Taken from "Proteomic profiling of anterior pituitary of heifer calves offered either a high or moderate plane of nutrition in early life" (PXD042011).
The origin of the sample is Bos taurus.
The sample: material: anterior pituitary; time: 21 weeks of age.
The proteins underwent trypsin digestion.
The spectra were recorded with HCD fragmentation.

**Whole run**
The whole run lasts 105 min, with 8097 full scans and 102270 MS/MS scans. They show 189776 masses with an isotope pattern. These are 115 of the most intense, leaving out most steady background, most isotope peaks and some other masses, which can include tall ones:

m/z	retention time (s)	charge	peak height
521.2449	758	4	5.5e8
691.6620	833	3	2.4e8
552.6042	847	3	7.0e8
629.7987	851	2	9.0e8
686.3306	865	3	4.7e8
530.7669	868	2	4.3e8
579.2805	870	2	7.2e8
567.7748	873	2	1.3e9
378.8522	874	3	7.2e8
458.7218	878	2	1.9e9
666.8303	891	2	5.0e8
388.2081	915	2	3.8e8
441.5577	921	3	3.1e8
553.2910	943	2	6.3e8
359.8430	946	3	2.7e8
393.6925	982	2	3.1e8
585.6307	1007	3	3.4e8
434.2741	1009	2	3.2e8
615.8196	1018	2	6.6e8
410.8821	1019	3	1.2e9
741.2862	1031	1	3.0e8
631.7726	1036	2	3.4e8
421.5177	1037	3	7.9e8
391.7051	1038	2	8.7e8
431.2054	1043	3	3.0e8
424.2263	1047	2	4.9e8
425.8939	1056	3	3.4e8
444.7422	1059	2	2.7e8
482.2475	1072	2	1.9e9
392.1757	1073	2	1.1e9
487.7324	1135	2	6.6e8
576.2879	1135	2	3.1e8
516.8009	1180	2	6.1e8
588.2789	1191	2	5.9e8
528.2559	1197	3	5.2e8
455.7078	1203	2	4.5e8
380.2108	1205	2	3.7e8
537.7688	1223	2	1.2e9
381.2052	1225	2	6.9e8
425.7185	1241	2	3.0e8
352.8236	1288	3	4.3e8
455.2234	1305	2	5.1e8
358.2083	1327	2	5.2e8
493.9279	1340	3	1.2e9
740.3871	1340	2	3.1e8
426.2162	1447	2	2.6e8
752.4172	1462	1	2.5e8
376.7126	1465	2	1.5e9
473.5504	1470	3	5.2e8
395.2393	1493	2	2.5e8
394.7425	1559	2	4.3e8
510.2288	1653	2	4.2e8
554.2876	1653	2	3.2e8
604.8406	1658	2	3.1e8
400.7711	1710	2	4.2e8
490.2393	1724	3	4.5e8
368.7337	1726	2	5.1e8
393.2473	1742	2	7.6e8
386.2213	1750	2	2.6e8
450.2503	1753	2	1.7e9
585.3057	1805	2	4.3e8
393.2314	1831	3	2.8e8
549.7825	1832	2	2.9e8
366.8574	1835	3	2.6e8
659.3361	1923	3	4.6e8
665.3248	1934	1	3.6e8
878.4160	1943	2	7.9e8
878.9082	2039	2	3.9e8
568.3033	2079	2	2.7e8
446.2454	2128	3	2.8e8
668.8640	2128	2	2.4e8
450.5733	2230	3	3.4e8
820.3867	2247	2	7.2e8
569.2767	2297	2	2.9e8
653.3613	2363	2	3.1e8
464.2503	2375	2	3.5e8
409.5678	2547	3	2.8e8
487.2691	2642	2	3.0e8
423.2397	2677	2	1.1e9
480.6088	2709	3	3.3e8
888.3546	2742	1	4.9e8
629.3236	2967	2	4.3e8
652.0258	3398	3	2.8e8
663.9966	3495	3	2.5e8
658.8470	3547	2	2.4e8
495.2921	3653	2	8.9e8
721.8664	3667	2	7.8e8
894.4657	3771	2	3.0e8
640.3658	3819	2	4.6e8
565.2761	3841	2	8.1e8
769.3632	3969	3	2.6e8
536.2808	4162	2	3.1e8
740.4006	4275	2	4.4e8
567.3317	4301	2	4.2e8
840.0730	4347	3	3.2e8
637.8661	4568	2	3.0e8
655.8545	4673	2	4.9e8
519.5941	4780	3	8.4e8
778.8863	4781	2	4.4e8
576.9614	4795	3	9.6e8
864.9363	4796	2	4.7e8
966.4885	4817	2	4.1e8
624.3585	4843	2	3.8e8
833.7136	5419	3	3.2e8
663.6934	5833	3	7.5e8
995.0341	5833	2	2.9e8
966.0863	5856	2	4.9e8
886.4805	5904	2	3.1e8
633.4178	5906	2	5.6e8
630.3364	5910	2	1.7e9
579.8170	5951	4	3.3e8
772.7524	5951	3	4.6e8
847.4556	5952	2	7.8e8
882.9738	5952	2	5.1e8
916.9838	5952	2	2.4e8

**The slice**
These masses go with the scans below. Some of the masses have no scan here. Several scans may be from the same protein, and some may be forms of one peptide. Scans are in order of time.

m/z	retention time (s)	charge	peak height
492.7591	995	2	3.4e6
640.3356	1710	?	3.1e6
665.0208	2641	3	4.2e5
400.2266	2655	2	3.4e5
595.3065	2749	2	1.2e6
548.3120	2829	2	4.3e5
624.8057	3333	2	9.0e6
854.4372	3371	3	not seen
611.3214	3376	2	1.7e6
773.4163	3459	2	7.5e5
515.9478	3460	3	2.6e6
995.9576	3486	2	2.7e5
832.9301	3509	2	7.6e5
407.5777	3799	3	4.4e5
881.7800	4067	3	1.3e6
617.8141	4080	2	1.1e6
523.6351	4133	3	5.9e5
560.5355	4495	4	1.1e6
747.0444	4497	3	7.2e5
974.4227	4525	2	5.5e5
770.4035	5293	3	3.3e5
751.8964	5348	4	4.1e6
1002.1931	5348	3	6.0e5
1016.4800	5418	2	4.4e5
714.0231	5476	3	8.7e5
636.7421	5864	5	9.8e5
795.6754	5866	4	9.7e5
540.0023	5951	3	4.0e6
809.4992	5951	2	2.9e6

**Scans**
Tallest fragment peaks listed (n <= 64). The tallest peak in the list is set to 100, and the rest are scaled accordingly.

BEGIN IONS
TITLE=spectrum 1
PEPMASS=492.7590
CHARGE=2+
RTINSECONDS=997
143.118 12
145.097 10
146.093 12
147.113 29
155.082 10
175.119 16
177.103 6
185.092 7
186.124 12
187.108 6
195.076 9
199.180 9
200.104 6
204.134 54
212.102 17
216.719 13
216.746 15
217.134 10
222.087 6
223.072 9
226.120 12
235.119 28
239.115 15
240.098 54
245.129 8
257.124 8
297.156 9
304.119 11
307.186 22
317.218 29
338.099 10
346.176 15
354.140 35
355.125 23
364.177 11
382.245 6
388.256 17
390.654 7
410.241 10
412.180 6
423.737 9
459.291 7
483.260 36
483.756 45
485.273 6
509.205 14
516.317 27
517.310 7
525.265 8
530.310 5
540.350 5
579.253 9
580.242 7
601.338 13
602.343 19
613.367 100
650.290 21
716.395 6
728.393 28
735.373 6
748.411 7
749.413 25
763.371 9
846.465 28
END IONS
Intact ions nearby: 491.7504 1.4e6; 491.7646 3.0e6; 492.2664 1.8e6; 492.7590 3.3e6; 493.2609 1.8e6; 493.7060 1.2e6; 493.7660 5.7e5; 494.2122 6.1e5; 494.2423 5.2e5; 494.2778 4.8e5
Peptide: QQDPGAALGK - 99%
Protein: Acyl-CoA synthetase short-chain family member 3, mitochondrial (ACSS3, A7MB45)
Peak assignments: y1 at 147.113, internal-PG at 155.082, y2-H2O at 186.124, y2-NH3 at 187.108, internal-GAA at 200.104, y2 at 204.134, internal-PGA at 226.120, b2-H2O at 239.115, b2-NH3 at 240.098, b2 at 257.124, internal-PGAA at 297.156, y7++ at 307.186, y3 at 317.218, b3-H2O at 354.140, b3-NH3 at 355.125, y4 at 388.256, internal-PGAAL at 410.241, y5 at 459.291, prec-H2O++ at 483.756, y6 at 516.317, b6-H2O at 579.253, b6-NH3 at 580.242, y7 at 613.367, b7-H2O at 650.290, y8 at 728.393, b8-H2O at 763.371

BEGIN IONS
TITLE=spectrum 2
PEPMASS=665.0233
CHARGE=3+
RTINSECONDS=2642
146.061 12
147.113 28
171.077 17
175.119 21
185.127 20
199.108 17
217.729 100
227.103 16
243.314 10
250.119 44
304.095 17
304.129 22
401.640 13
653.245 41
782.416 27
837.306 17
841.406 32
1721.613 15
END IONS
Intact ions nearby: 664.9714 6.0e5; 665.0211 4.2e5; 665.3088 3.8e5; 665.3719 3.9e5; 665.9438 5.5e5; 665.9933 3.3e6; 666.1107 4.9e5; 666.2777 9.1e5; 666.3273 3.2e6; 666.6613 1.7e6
Peptide: no peptide assigned

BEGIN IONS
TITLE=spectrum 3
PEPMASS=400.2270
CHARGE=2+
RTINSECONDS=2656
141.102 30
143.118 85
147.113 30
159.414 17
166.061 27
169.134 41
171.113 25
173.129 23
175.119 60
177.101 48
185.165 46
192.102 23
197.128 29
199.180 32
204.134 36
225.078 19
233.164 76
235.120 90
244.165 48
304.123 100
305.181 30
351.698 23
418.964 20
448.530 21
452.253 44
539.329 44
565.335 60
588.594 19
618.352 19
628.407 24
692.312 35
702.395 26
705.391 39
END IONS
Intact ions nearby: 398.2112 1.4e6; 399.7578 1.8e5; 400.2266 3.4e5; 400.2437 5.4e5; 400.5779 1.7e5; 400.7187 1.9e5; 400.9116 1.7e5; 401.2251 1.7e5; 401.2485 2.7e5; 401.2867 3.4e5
Peptide: PHLFTGK - 99%
Protein: Vacuolar protein sorting-associated protein 4B (VPS4B, Q0VD48)
Peak assignments: y1 at 147.113, y2 at 204.134, b2 at 235.120, y3 at 305.181, y6++ at 351.698, y4 at 452.253, y5 at 565.335, y6 at 702.395

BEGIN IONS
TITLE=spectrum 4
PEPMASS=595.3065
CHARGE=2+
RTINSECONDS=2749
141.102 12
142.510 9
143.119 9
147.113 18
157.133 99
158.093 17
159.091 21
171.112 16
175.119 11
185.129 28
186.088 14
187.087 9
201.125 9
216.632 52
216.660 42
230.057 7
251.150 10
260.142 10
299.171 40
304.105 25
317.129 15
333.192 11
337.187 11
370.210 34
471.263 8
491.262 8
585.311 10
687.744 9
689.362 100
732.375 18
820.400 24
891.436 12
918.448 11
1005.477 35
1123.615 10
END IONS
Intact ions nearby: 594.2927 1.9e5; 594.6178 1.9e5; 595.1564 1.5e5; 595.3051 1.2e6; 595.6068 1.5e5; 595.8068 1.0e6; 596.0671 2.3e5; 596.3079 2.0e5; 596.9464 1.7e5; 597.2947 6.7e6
Peptide: AINAMPTSAWK - 99%
Protein: Aminopeptidase B (AP-B, A2T1U6)
Peak assignments: y1 at 147.113, a2 at 157.133, internal-NA-CO at 158.093, imm W at 159.091, b2 at 185.129, internal-NA at 186.088, b3 at 299.171, internal-NAM at 317.129, y2 at 333.192, b4 at 370.210, y4 at 491.262, y6 at 689.362, y7 at 820.400, y8 at 891.436, y9 at 1005.477

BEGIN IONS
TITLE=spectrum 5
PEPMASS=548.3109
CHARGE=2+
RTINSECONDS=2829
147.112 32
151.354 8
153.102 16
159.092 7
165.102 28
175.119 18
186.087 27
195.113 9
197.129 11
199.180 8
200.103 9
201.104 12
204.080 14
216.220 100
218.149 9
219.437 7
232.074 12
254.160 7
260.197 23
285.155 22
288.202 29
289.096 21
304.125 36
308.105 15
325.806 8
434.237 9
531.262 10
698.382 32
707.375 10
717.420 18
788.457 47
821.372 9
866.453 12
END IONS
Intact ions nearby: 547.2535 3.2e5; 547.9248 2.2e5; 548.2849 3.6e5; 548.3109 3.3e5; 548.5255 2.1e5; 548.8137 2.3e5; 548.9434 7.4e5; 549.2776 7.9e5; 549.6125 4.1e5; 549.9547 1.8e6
Peptide: GQVIPTPDIR - 99%
Protein: Sortilin-related receptor (SORL1, A0AAA9TD06)
Peak assignments: y1 at 175.119, b2 at 186.087, b3 at 285.155, y2 at 288.202, y6 at 698.382

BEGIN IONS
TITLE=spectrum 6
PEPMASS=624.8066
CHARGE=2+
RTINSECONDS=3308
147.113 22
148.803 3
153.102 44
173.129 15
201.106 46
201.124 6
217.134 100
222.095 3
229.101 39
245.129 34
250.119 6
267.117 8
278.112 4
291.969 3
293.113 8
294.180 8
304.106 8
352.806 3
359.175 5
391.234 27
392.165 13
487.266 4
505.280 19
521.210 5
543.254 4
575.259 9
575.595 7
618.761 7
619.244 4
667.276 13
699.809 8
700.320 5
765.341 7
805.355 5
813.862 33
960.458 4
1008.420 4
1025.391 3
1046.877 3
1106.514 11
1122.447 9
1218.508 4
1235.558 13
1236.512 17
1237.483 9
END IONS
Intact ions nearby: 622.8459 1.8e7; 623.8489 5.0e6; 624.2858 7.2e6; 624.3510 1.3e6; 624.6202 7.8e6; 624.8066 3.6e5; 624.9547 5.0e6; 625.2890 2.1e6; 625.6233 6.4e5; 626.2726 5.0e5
Peptide: none found

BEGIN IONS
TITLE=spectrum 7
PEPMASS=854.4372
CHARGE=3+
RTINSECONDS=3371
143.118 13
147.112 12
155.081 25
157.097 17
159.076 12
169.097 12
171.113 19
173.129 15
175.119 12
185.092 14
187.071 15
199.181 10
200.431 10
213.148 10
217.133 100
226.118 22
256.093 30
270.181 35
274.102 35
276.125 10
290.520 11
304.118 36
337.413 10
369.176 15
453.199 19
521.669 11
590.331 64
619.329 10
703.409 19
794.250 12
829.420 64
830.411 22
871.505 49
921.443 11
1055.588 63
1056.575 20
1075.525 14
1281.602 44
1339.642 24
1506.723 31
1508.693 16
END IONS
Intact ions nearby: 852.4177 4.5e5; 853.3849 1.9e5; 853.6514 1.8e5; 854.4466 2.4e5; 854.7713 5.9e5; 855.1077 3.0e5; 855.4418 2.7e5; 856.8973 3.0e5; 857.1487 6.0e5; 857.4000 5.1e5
Peptide: DASLQASRPPEEPGAPSPALPAQFK - 90%
Protein: Negative elongation factor complex member A (NELFA, A6QQS5)
Peak assignments: y1 at 147.112, internal-PG at 155.081, internal-PS-CO at 157.097, a2 at 159.076, internal-AP at 169.097, internal-PS at 185.092, b2 at 187.071, internal-PGA at 226.118, b3-H2O at 256.093, b3 at 274.102, b4-H2O at 369.176, internal-PPEE at 453.199, y5 at 590.331, y6 at 703.409, b8 at 829.420, y8 at 871.505, b19-NH3++ at 921.443, y10 at 1055.588, b12 at 1281.602, b15 at 1506.723

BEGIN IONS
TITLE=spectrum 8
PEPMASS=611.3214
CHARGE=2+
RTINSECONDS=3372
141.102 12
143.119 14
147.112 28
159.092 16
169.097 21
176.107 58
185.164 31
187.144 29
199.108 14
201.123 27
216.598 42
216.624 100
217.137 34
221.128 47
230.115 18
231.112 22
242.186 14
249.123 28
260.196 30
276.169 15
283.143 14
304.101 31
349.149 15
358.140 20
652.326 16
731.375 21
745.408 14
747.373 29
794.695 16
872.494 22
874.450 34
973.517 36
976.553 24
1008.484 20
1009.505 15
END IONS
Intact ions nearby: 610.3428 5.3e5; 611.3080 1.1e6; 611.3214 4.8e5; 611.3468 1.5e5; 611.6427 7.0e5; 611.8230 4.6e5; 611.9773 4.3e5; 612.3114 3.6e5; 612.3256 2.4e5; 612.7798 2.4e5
Peptide: FTVEQEIDLK - 99%
Protein: Serpin family I member 1 (SERPINI1, E1BCA5)
Peak assignments: y1 at 147.112, a2 at 221.128, b2-H2O at 231.112, y2-H2O at 242.186, b2 at 249.123, y2 at 260.196, y6 at 745.408, y7 at 874.450, y8 at 973.517

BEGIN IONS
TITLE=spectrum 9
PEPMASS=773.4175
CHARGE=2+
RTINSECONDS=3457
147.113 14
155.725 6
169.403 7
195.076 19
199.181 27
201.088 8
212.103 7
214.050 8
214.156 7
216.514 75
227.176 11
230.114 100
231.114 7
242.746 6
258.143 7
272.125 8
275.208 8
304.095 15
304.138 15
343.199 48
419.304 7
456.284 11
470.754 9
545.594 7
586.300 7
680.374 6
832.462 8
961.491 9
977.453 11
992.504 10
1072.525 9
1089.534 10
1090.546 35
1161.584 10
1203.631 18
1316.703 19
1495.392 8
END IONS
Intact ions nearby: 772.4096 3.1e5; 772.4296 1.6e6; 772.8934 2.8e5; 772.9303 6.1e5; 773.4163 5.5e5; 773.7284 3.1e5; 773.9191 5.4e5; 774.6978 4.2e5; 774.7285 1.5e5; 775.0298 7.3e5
Peptide: TQLIEEWANSVKK - 99%
Protein: Serpin family I member 1 (SERPINI1, E1BCA5)
Peak assignments: y1 at 147.113, internal-LI-CO at 199.181, b2-H2O at 212.103, internal-LI at 227.176, b2 at 230.114, y2 at 275.208, b3 at 343.199, b4 at 456.284, y7 at 832.462, y8 at 961.491, y9-H2O at 1072.525, y9 at 1090.546, y10 at 1203.631, y11 at 1316.703

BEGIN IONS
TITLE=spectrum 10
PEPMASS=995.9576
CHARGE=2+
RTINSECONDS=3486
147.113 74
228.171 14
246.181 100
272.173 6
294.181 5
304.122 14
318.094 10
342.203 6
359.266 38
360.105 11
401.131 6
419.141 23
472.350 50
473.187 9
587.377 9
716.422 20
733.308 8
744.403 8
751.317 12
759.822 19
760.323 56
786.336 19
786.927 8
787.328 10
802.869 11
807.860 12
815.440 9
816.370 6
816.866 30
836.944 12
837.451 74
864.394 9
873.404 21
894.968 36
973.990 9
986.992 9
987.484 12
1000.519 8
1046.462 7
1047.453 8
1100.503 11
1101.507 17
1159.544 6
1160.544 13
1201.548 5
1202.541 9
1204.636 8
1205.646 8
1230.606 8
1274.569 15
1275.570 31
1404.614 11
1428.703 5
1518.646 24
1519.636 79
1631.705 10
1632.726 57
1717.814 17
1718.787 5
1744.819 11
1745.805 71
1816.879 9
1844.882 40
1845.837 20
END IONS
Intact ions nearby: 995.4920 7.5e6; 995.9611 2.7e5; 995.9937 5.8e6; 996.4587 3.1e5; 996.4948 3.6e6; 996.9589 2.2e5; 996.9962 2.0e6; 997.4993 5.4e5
Peptide: TGQGC[+57.0215]AWTEGGAAPVFEPR - 90%
Protein: Sedoheptulokinase (CARKL, Q1JPE3)
Peak assignments: y2 at 272.173, y6 at 744.403, y7 at 815.440, y10 at 1000.519, y12 at 1230.606

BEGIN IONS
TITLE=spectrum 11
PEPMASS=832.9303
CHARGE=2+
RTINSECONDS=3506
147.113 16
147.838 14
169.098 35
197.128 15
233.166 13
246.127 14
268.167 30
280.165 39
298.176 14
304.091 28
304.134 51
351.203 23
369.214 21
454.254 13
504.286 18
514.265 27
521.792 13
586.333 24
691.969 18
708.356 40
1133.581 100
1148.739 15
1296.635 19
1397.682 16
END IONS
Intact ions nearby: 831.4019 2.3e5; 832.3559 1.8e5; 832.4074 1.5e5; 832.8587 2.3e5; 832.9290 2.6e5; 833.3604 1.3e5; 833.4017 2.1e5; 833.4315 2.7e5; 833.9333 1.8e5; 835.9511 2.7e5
Peptide: APVTYPNTLPESFTK - 90%
Protein: Negative elongation factor complex member B (NELFB, G5E5S2)
Peak assignments: y1 at 147.113, b2 at 169.098, internal-PV at 197.128, b3 at 268.167, internal-PVT-H2O at 280.165, internal-PVT at 298.176, b4-H2O at 351.203, b4 at 369.214, b5-H2O at 514.265, y6 at 708.356, y10 at 1133.581, y11 at 1296.635, y12 at 1397.682

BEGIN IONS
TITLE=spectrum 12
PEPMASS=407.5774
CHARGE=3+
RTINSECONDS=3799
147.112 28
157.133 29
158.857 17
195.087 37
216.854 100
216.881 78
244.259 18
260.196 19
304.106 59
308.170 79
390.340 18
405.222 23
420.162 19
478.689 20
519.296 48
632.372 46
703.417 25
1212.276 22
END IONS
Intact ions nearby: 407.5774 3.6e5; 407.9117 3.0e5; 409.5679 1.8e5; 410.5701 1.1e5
Peptide: GHIPLALC[+57.0215]VLK - 99%
Protein: Acyl-CoA synthetase short-chain family member 3, mitochondrial (ACSS3, A7MB45)
Peak assignments: y1 at 147.112, b2 at 195.087, y2 at 260.196, b3 at 308.170, b4 at 405.222, y4 at 519.296, y5 at 632.372, y6 at 703.417

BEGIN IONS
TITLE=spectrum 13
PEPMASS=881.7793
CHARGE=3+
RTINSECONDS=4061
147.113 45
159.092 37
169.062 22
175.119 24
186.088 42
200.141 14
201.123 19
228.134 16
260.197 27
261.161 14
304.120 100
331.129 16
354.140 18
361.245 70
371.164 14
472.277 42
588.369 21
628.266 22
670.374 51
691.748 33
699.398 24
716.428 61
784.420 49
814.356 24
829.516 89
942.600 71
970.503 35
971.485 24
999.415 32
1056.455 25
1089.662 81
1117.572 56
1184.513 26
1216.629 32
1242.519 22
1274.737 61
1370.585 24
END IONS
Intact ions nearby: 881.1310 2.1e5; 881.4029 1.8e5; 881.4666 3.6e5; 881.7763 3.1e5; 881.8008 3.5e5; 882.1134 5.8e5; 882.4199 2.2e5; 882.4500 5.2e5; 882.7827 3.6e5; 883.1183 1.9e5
Peptide: WDDRGPSGQGQGQGQFLIQQVTLK - 99%
Protein: Mannosyl-oligosaccharide glucosidase (MOGS, A0A3Q1M9D9)
Peak assignments: y1 at 147.113, imm W at 159.092, internal-GQ at 186.088, internal-QV-CO at 200.141, internal-VT at 201.123, internal-QV at 228.134, y2 at 260.197, internal-FL at 261.161, y3 at 361.245, y5 at 588.369, y6-NH3 at 699.398, y6 at 716.428, b7 at 814.356, y7 at 829.516, y8 at 942.600, b9 at 999.415, b10 at 1056.455, y9 at 1089.662, b11 at 1184.513, y11 at 1274.737
Probably co-isolated: TDNSEVFWNPTPDIK, 2+, precursor 881.92. Ions: y4 at 472.277, y6 at 670.374, y7 at 784.420, y8 at 970.503, y9 at 1117.572, y10 at 1216.629

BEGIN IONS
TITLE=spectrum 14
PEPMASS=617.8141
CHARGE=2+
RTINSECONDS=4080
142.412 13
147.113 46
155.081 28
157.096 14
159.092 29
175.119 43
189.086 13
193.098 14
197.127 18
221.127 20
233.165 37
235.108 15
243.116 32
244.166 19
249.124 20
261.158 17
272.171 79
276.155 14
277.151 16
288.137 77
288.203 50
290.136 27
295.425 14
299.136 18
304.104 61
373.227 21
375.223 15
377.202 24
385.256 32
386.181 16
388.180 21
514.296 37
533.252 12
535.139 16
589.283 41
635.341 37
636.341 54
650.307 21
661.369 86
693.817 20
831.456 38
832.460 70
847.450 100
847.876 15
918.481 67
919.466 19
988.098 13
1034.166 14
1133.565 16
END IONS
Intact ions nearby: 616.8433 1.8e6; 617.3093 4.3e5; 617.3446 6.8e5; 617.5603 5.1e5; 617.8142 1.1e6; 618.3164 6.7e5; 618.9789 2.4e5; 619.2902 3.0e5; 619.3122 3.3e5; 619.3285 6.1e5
Peptide: TSQAWFEIPR - 99%
Protein: Sedoheptulokinase (CARKL, Q1JPE3)
Peak assignments: imm W at 159.092, y1 at 175.119, b2 at 189.086, y2 at 272.171, b3-H2O at 299.136, y3 at 385.256, internal-QAW at 386.181, b4 at 388.180, y4 at 514.296, internal-QAWF at 533.252, y5 at 661.369, y6 at 847.450, y7 at 918.481, y9 at 1133.565

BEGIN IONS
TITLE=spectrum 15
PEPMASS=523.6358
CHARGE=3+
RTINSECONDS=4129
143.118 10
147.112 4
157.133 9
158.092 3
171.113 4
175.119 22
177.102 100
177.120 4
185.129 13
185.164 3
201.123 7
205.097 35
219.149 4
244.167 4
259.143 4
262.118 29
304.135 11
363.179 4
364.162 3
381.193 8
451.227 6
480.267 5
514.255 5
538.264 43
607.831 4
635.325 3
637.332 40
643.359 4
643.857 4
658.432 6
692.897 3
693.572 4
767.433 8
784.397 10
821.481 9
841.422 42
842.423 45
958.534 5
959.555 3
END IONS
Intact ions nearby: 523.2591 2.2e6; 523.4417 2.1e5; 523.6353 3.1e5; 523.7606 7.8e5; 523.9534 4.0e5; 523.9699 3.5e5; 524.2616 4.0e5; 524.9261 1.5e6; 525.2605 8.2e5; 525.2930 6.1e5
Peptide: IAVAGAQHYLSAVLR - 90%
Protein: Phosphofurin acidic cluster sorting protein 2 (PACS2, A0A3Q1M0V4)
Peak assignments: a2 at 157.133, y1-NH3 at 158.092, y1 at 175.119, b2 at 185.129, y11++ at 607.831, y12++ at 643.359, y12++ M+1 at 643.857, y6 at 658.432, y13++ at 692.897, y7 at 821.481, y8 at 958.534

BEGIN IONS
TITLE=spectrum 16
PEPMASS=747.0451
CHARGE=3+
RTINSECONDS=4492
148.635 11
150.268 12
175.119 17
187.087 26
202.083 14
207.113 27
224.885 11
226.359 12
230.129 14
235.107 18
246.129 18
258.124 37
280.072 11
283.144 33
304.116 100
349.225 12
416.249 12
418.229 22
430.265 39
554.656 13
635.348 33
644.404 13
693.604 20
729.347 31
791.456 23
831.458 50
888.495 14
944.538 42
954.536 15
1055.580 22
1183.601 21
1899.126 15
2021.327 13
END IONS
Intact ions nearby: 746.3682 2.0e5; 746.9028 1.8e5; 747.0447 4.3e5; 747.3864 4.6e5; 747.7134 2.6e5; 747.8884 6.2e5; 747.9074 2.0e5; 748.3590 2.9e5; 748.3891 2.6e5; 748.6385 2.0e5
Peptide: AWFSWLHHSQAGPVPLSYR - 90%
Protein: Mannosyl-oligosaccharide glucosidase (MOGS, A0A3Q1M9D9)
Peak assignments: y1 at 175.119, a2 at 230.129, b2 at 258.124, y5 at 635.348, y7 at 831.458, y8 at 888.495

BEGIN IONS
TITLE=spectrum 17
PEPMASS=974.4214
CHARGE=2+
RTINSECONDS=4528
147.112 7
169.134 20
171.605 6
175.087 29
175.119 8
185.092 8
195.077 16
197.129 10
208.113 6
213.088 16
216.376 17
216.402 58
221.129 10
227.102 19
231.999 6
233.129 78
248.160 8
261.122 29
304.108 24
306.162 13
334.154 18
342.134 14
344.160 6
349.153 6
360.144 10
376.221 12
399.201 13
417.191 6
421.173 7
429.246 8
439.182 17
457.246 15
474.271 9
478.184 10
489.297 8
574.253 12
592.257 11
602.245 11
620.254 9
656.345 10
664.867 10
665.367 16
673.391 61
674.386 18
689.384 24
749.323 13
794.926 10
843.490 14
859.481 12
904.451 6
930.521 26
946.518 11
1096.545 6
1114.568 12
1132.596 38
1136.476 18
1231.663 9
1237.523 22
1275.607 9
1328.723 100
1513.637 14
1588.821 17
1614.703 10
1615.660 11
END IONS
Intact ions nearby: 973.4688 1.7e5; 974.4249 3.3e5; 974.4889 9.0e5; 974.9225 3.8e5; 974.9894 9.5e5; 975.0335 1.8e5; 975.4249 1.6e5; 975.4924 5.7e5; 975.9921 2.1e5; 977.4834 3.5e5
Peptide: FWTFETGC[+57.0215]AVC[+57.0215]DEGLR - 90%
Protein: Procollagen-lysine,2-oxoglutarate 5-dioxygenase 1 (PLOD1, O77588)
Peak assignments: y1 at 175.119, a2 at 306.162, b2 at 334.154, b3-H2O at 417.191, y4-NH3 at 457.246, y4 at 474.271, y6 at 749.323, y10 at 1136.476, y11 at 1237.523, y13 at 1513.637, y14 at 1614.703

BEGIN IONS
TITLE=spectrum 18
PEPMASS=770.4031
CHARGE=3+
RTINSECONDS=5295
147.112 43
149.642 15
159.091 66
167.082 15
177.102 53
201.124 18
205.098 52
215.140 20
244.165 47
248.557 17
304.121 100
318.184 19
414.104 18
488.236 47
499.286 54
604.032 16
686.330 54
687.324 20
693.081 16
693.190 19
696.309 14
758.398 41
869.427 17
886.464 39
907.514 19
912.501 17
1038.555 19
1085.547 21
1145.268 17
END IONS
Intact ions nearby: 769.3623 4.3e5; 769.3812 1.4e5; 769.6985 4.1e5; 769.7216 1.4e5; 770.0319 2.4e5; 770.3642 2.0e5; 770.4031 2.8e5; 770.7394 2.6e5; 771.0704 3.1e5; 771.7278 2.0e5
Peptide: SPQPLLTGLMWAQQGTTPGTPK - 90%
Protein: Mannosyl-oligosaccharide glucosidase (MOGS, A0A3Q1M9D9)
Peak assignments: y1 at 147.112, imm W at 159.091, b2-H2O at 167.082, internal-LT at 215.140, y2 at 244.165, y5 at 499.286, y8 at 758.398, y9-NH3 at 869.427, y9 at 886.464, b9 at 907.514, b10 at 1038.555, y11 at 1085.547

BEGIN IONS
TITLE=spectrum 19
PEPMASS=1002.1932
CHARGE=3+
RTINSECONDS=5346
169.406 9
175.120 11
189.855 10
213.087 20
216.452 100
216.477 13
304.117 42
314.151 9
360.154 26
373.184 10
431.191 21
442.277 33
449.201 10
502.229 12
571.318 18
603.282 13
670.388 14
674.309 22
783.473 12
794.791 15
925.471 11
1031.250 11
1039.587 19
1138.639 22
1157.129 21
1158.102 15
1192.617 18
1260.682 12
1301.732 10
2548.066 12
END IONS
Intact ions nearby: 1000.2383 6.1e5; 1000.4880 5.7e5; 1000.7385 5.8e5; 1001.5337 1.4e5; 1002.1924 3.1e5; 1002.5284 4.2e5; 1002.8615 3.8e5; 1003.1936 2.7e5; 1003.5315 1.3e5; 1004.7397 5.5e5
Peptide: ETFAATAPQLHSNVVHYVQQIVEPLGR - 90%
Protein: Aminopeptidase B (AP-B, A2T1U6)
Peak assignments: y1 at 175.120, b2-H2O at 213.087, b3-H2O at 360.154, b4-H2O at 431.191, y4 at 442.277, b4 at 449.201, b5-H2O at 502.229, y5 at 571.318, b6-H2O at 603.282, y6 at 670.388, b7-H2O at 674.309, y7 at 783.473, y9 at 1039.587, y10 at 1138.639, y20++ at 1157.129, y11 at 1301.732

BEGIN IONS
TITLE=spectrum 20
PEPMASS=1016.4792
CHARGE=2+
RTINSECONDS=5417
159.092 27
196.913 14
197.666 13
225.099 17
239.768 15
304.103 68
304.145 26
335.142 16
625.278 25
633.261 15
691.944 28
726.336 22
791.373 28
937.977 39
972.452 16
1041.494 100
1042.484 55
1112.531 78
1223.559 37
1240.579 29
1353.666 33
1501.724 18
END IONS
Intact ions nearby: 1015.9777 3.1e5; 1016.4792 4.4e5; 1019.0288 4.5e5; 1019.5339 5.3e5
Peptide: GGTWEFLQAPAFTEYGEK picked at isotope +1 - 90%
Protein: Sortilin-related receptor (SORL1, A0AAA9TD06)
Peak assignments: imm W at 159.092, y5 at 625.278, y6 at 726.336, b7 at 791.373, b9-H2O at 972.452, y9 at 1041.494, y10 at 1112.531, y11-NH3 at 1223.559, y11 at 1240.579, y12 at 1353.666

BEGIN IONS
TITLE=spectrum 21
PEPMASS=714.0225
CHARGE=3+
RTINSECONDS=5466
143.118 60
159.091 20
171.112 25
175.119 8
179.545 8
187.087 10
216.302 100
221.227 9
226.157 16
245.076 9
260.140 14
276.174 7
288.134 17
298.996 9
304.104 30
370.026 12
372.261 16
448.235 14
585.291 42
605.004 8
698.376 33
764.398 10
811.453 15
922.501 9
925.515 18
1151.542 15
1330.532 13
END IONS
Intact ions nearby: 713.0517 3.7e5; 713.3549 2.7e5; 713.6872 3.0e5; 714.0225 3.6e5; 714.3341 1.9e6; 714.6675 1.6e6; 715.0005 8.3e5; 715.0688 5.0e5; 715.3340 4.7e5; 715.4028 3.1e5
Peptide: none found

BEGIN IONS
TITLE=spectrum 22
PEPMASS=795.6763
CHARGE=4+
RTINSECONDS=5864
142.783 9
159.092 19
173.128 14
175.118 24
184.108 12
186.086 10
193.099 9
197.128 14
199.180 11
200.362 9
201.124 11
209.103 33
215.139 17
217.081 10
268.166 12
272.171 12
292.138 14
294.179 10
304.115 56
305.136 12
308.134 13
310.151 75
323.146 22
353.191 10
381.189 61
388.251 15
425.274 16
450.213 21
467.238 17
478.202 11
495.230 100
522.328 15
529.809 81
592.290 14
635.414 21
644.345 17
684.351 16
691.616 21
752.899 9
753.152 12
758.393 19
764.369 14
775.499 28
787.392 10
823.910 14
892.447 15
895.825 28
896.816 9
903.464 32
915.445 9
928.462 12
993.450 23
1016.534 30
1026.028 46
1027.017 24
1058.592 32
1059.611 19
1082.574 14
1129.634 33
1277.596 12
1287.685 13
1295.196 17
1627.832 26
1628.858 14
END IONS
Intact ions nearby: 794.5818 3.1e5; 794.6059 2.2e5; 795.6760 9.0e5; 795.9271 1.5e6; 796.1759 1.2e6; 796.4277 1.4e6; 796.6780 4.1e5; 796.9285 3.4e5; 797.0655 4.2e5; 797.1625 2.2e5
Peptide: TAHANPPTLLLPVAHMLDGGDPADLAFLRR - 90%
Protein: Mannosyl-oligosaccharide glucosidase (MOGS, A0A3Q1M9D9)
Peak assignments: y1 at 175.118, internal-AN at 186.086, internal-PV at 197.128, internal-AH at 209.103, internal-TL at 215.139, internal-PVA at 268.166, b3-H2O at 292.138, b3 at 310.151, internal-HAN at 323.146, a4 at 353.191, b4 at 381.189, y6++ at 388.251, internal-PTLL at 425.274, a5 at 467.238, b5-NH3 at 478.202, b5 at 495.230, internal-PPTLL at 522.328, y9++ at 529.809, b6 at 592.290, internal-PPTLLL at 635.414, y12++ at 644.345, y19+++ at 684.351, y14++ at 758.393, y6 at 775.499, y15++ at 823.910, y16++ at 892.447, y25+++ at 895.825, b9 at 903.464, b10 at 1016.534, y19++ at 1026.028, y9 at 1058.592, y20++ at 1082.574, b11 at 1129.634, y12 at 1287.685

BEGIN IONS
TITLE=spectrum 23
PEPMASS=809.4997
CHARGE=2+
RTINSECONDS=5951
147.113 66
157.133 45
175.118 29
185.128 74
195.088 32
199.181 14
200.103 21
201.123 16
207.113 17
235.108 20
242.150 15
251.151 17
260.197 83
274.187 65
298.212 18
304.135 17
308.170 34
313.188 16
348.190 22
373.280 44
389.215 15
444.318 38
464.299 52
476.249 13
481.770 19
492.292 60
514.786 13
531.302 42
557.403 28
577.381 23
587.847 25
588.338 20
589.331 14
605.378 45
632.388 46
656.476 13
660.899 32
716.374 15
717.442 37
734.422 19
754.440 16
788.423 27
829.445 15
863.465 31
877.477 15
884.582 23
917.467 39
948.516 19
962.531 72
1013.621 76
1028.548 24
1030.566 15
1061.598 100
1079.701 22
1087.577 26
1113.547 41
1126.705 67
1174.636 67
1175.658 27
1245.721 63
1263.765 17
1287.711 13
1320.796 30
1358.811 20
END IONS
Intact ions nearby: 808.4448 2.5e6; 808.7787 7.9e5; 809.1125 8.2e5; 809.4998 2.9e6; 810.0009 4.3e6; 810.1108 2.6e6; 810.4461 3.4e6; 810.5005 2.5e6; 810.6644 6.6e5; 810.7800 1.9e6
Peptide: ALLGHLEEVVLALLK - 99%
Protein: Annexin A1 (ANXA1, P46193)
Peak assignments: y1 at 147.113, a2 at 157.133, b2 at 185.128, internal-GH at 195.088, internal-HL at 251.151, y2 at 260.197, b3 at 298.212, internal-LGH at 308.170, y3 at 373.280, y4 at 444.318, a5 at 464.299, b9++ at 481.770, b5 at 492.292, b10++ at 531.302, y5 at 557.403, a6 at 577.381, b11++ at 587.847, b6 at 605.378, y11++ at 632.388, y6 at 656.476, y12++ at 660.899, y13++ at 717.442, b7 at 734.422, b8 at 863.465, y8 at 884.582, b9 at 962.531, y9 at 1013.621, b10 at 1061.598, y10 at 1126.705, b12 at 1245.721, y11 at 1263.765, y12 at 1320.796, b13 at 1358.811

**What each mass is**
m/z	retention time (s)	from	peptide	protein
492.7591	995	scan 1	QQDPGAALGK	ACSS3
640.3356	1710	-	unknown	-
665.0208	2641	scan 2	unknown	-
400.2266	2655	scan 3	PHLFTGK	VPS4B
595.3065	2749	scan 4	AINAMPTSAWK	AP-B
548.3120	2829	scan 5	GQVIPTPDIR	SORL1
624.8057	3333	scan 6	unknown	-
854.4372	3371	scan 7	DASLQASRPPEEPGAPSPALPAQFK	NELFA
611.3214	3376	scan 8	FTVEQEIDLK	SERPINI1
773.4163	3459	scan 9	TQLIEEWANSVKK	SERPINI1
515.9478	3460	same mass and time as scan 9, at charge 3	TQLIEEWANSVKK	SERPINI1
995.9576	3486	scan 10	TGQGC[+57.0215]AWTEGGAAPVFEPR	CARKL
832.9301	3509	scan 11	APVTYPNTLPESFTK	NELFB
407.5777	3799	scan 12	GHIPLALC[+57.0215]VLK	ACSS3
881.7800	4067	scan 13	WDDRGPSGQGQGQGQFLIQQVTLK	MOGS
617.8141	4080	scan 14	TSQAWFEIPR	CARKL
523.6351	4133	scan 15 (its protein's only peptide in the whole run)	IAVAGAQHYLSAVLR	PACS2 (rests on one peptide)
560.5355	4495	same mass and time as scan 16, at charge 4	AWFSWLHHSQAGPVPLSYR	MOGS
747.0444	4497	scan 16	AWFSWLHHSQAGPVPLSYR	MOGS
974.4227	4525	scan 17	FWTFETGC[+57.0215]AVC[+57.0215]DEGLR	PLOD1
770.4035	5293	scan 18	SPQPLLTGLMWAQQGTTPGTPK	MOGS
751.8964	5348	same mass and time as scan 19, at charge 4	ETFAATAPQLHSNVVHYVQQIVEPLGR	AP-B
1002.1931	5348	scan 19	ETFAATAPQLHSNVVHYVQQIVEPLGR	AP-B
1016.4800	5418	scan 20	GGTWEFLQAPAFTEYGEK picked at isotope +1	SORL1
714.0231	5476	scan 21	unknown	-
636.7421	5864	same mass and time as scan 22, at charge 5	TAHANPPTLLLPVAHMLDGGDPADLAFLRR	MOGS
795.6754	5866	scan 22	TAHANPPTLLLPVAHMLDGGDPADLAFLRR	MOGS
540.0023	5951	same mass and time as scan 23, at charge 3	ALLGHLEEVVLALLK	ANXA1
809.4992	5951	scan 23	ALLGHLEEVVLALLK	ANXA1

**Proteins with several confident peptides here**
- Scans 1 and 12: 2 peptides of Acyl-CoA synthetase short-chain family member 3, mitochondrial (ACSS3, A7MB45). These scans cover residues 401-410 and 594-604 of its 686 residues.
- Scans 4 and 19: 2 peptides of Aminopeptidase B (AP-B, A2T1U6). These scans cover residues 519-529 and 622-648 of its 648 residues.
- Scans 5 and 20: 2 peptides of Sortilin-related receptor (SORL1, A0AAA9TD06). These scans cover residues 473-490 and 1771-1780 of its 2240 residues.
- Scans 8 and 9: 2 peptides of Serpin family I member 1 (SERPINI1, E1BCA5). These scans cover residues 273-285 and 295-304 of its 410 residues.
- Scans 10 and 14: 2 peptides of Sedoheptulokinase (CARKL, Q1JPE3). These scans cover residues 101-119 and 240-249 of its 478 residues.
- Scans 13, 16, 18 and 22: 4 peptides of Mannosyl-oligosaccharide glucosidase (MOGS, A0A3Q1M9D9). These scans cover residues 111-132, 306-329, 509-538 and 545-563 of its 839 residues.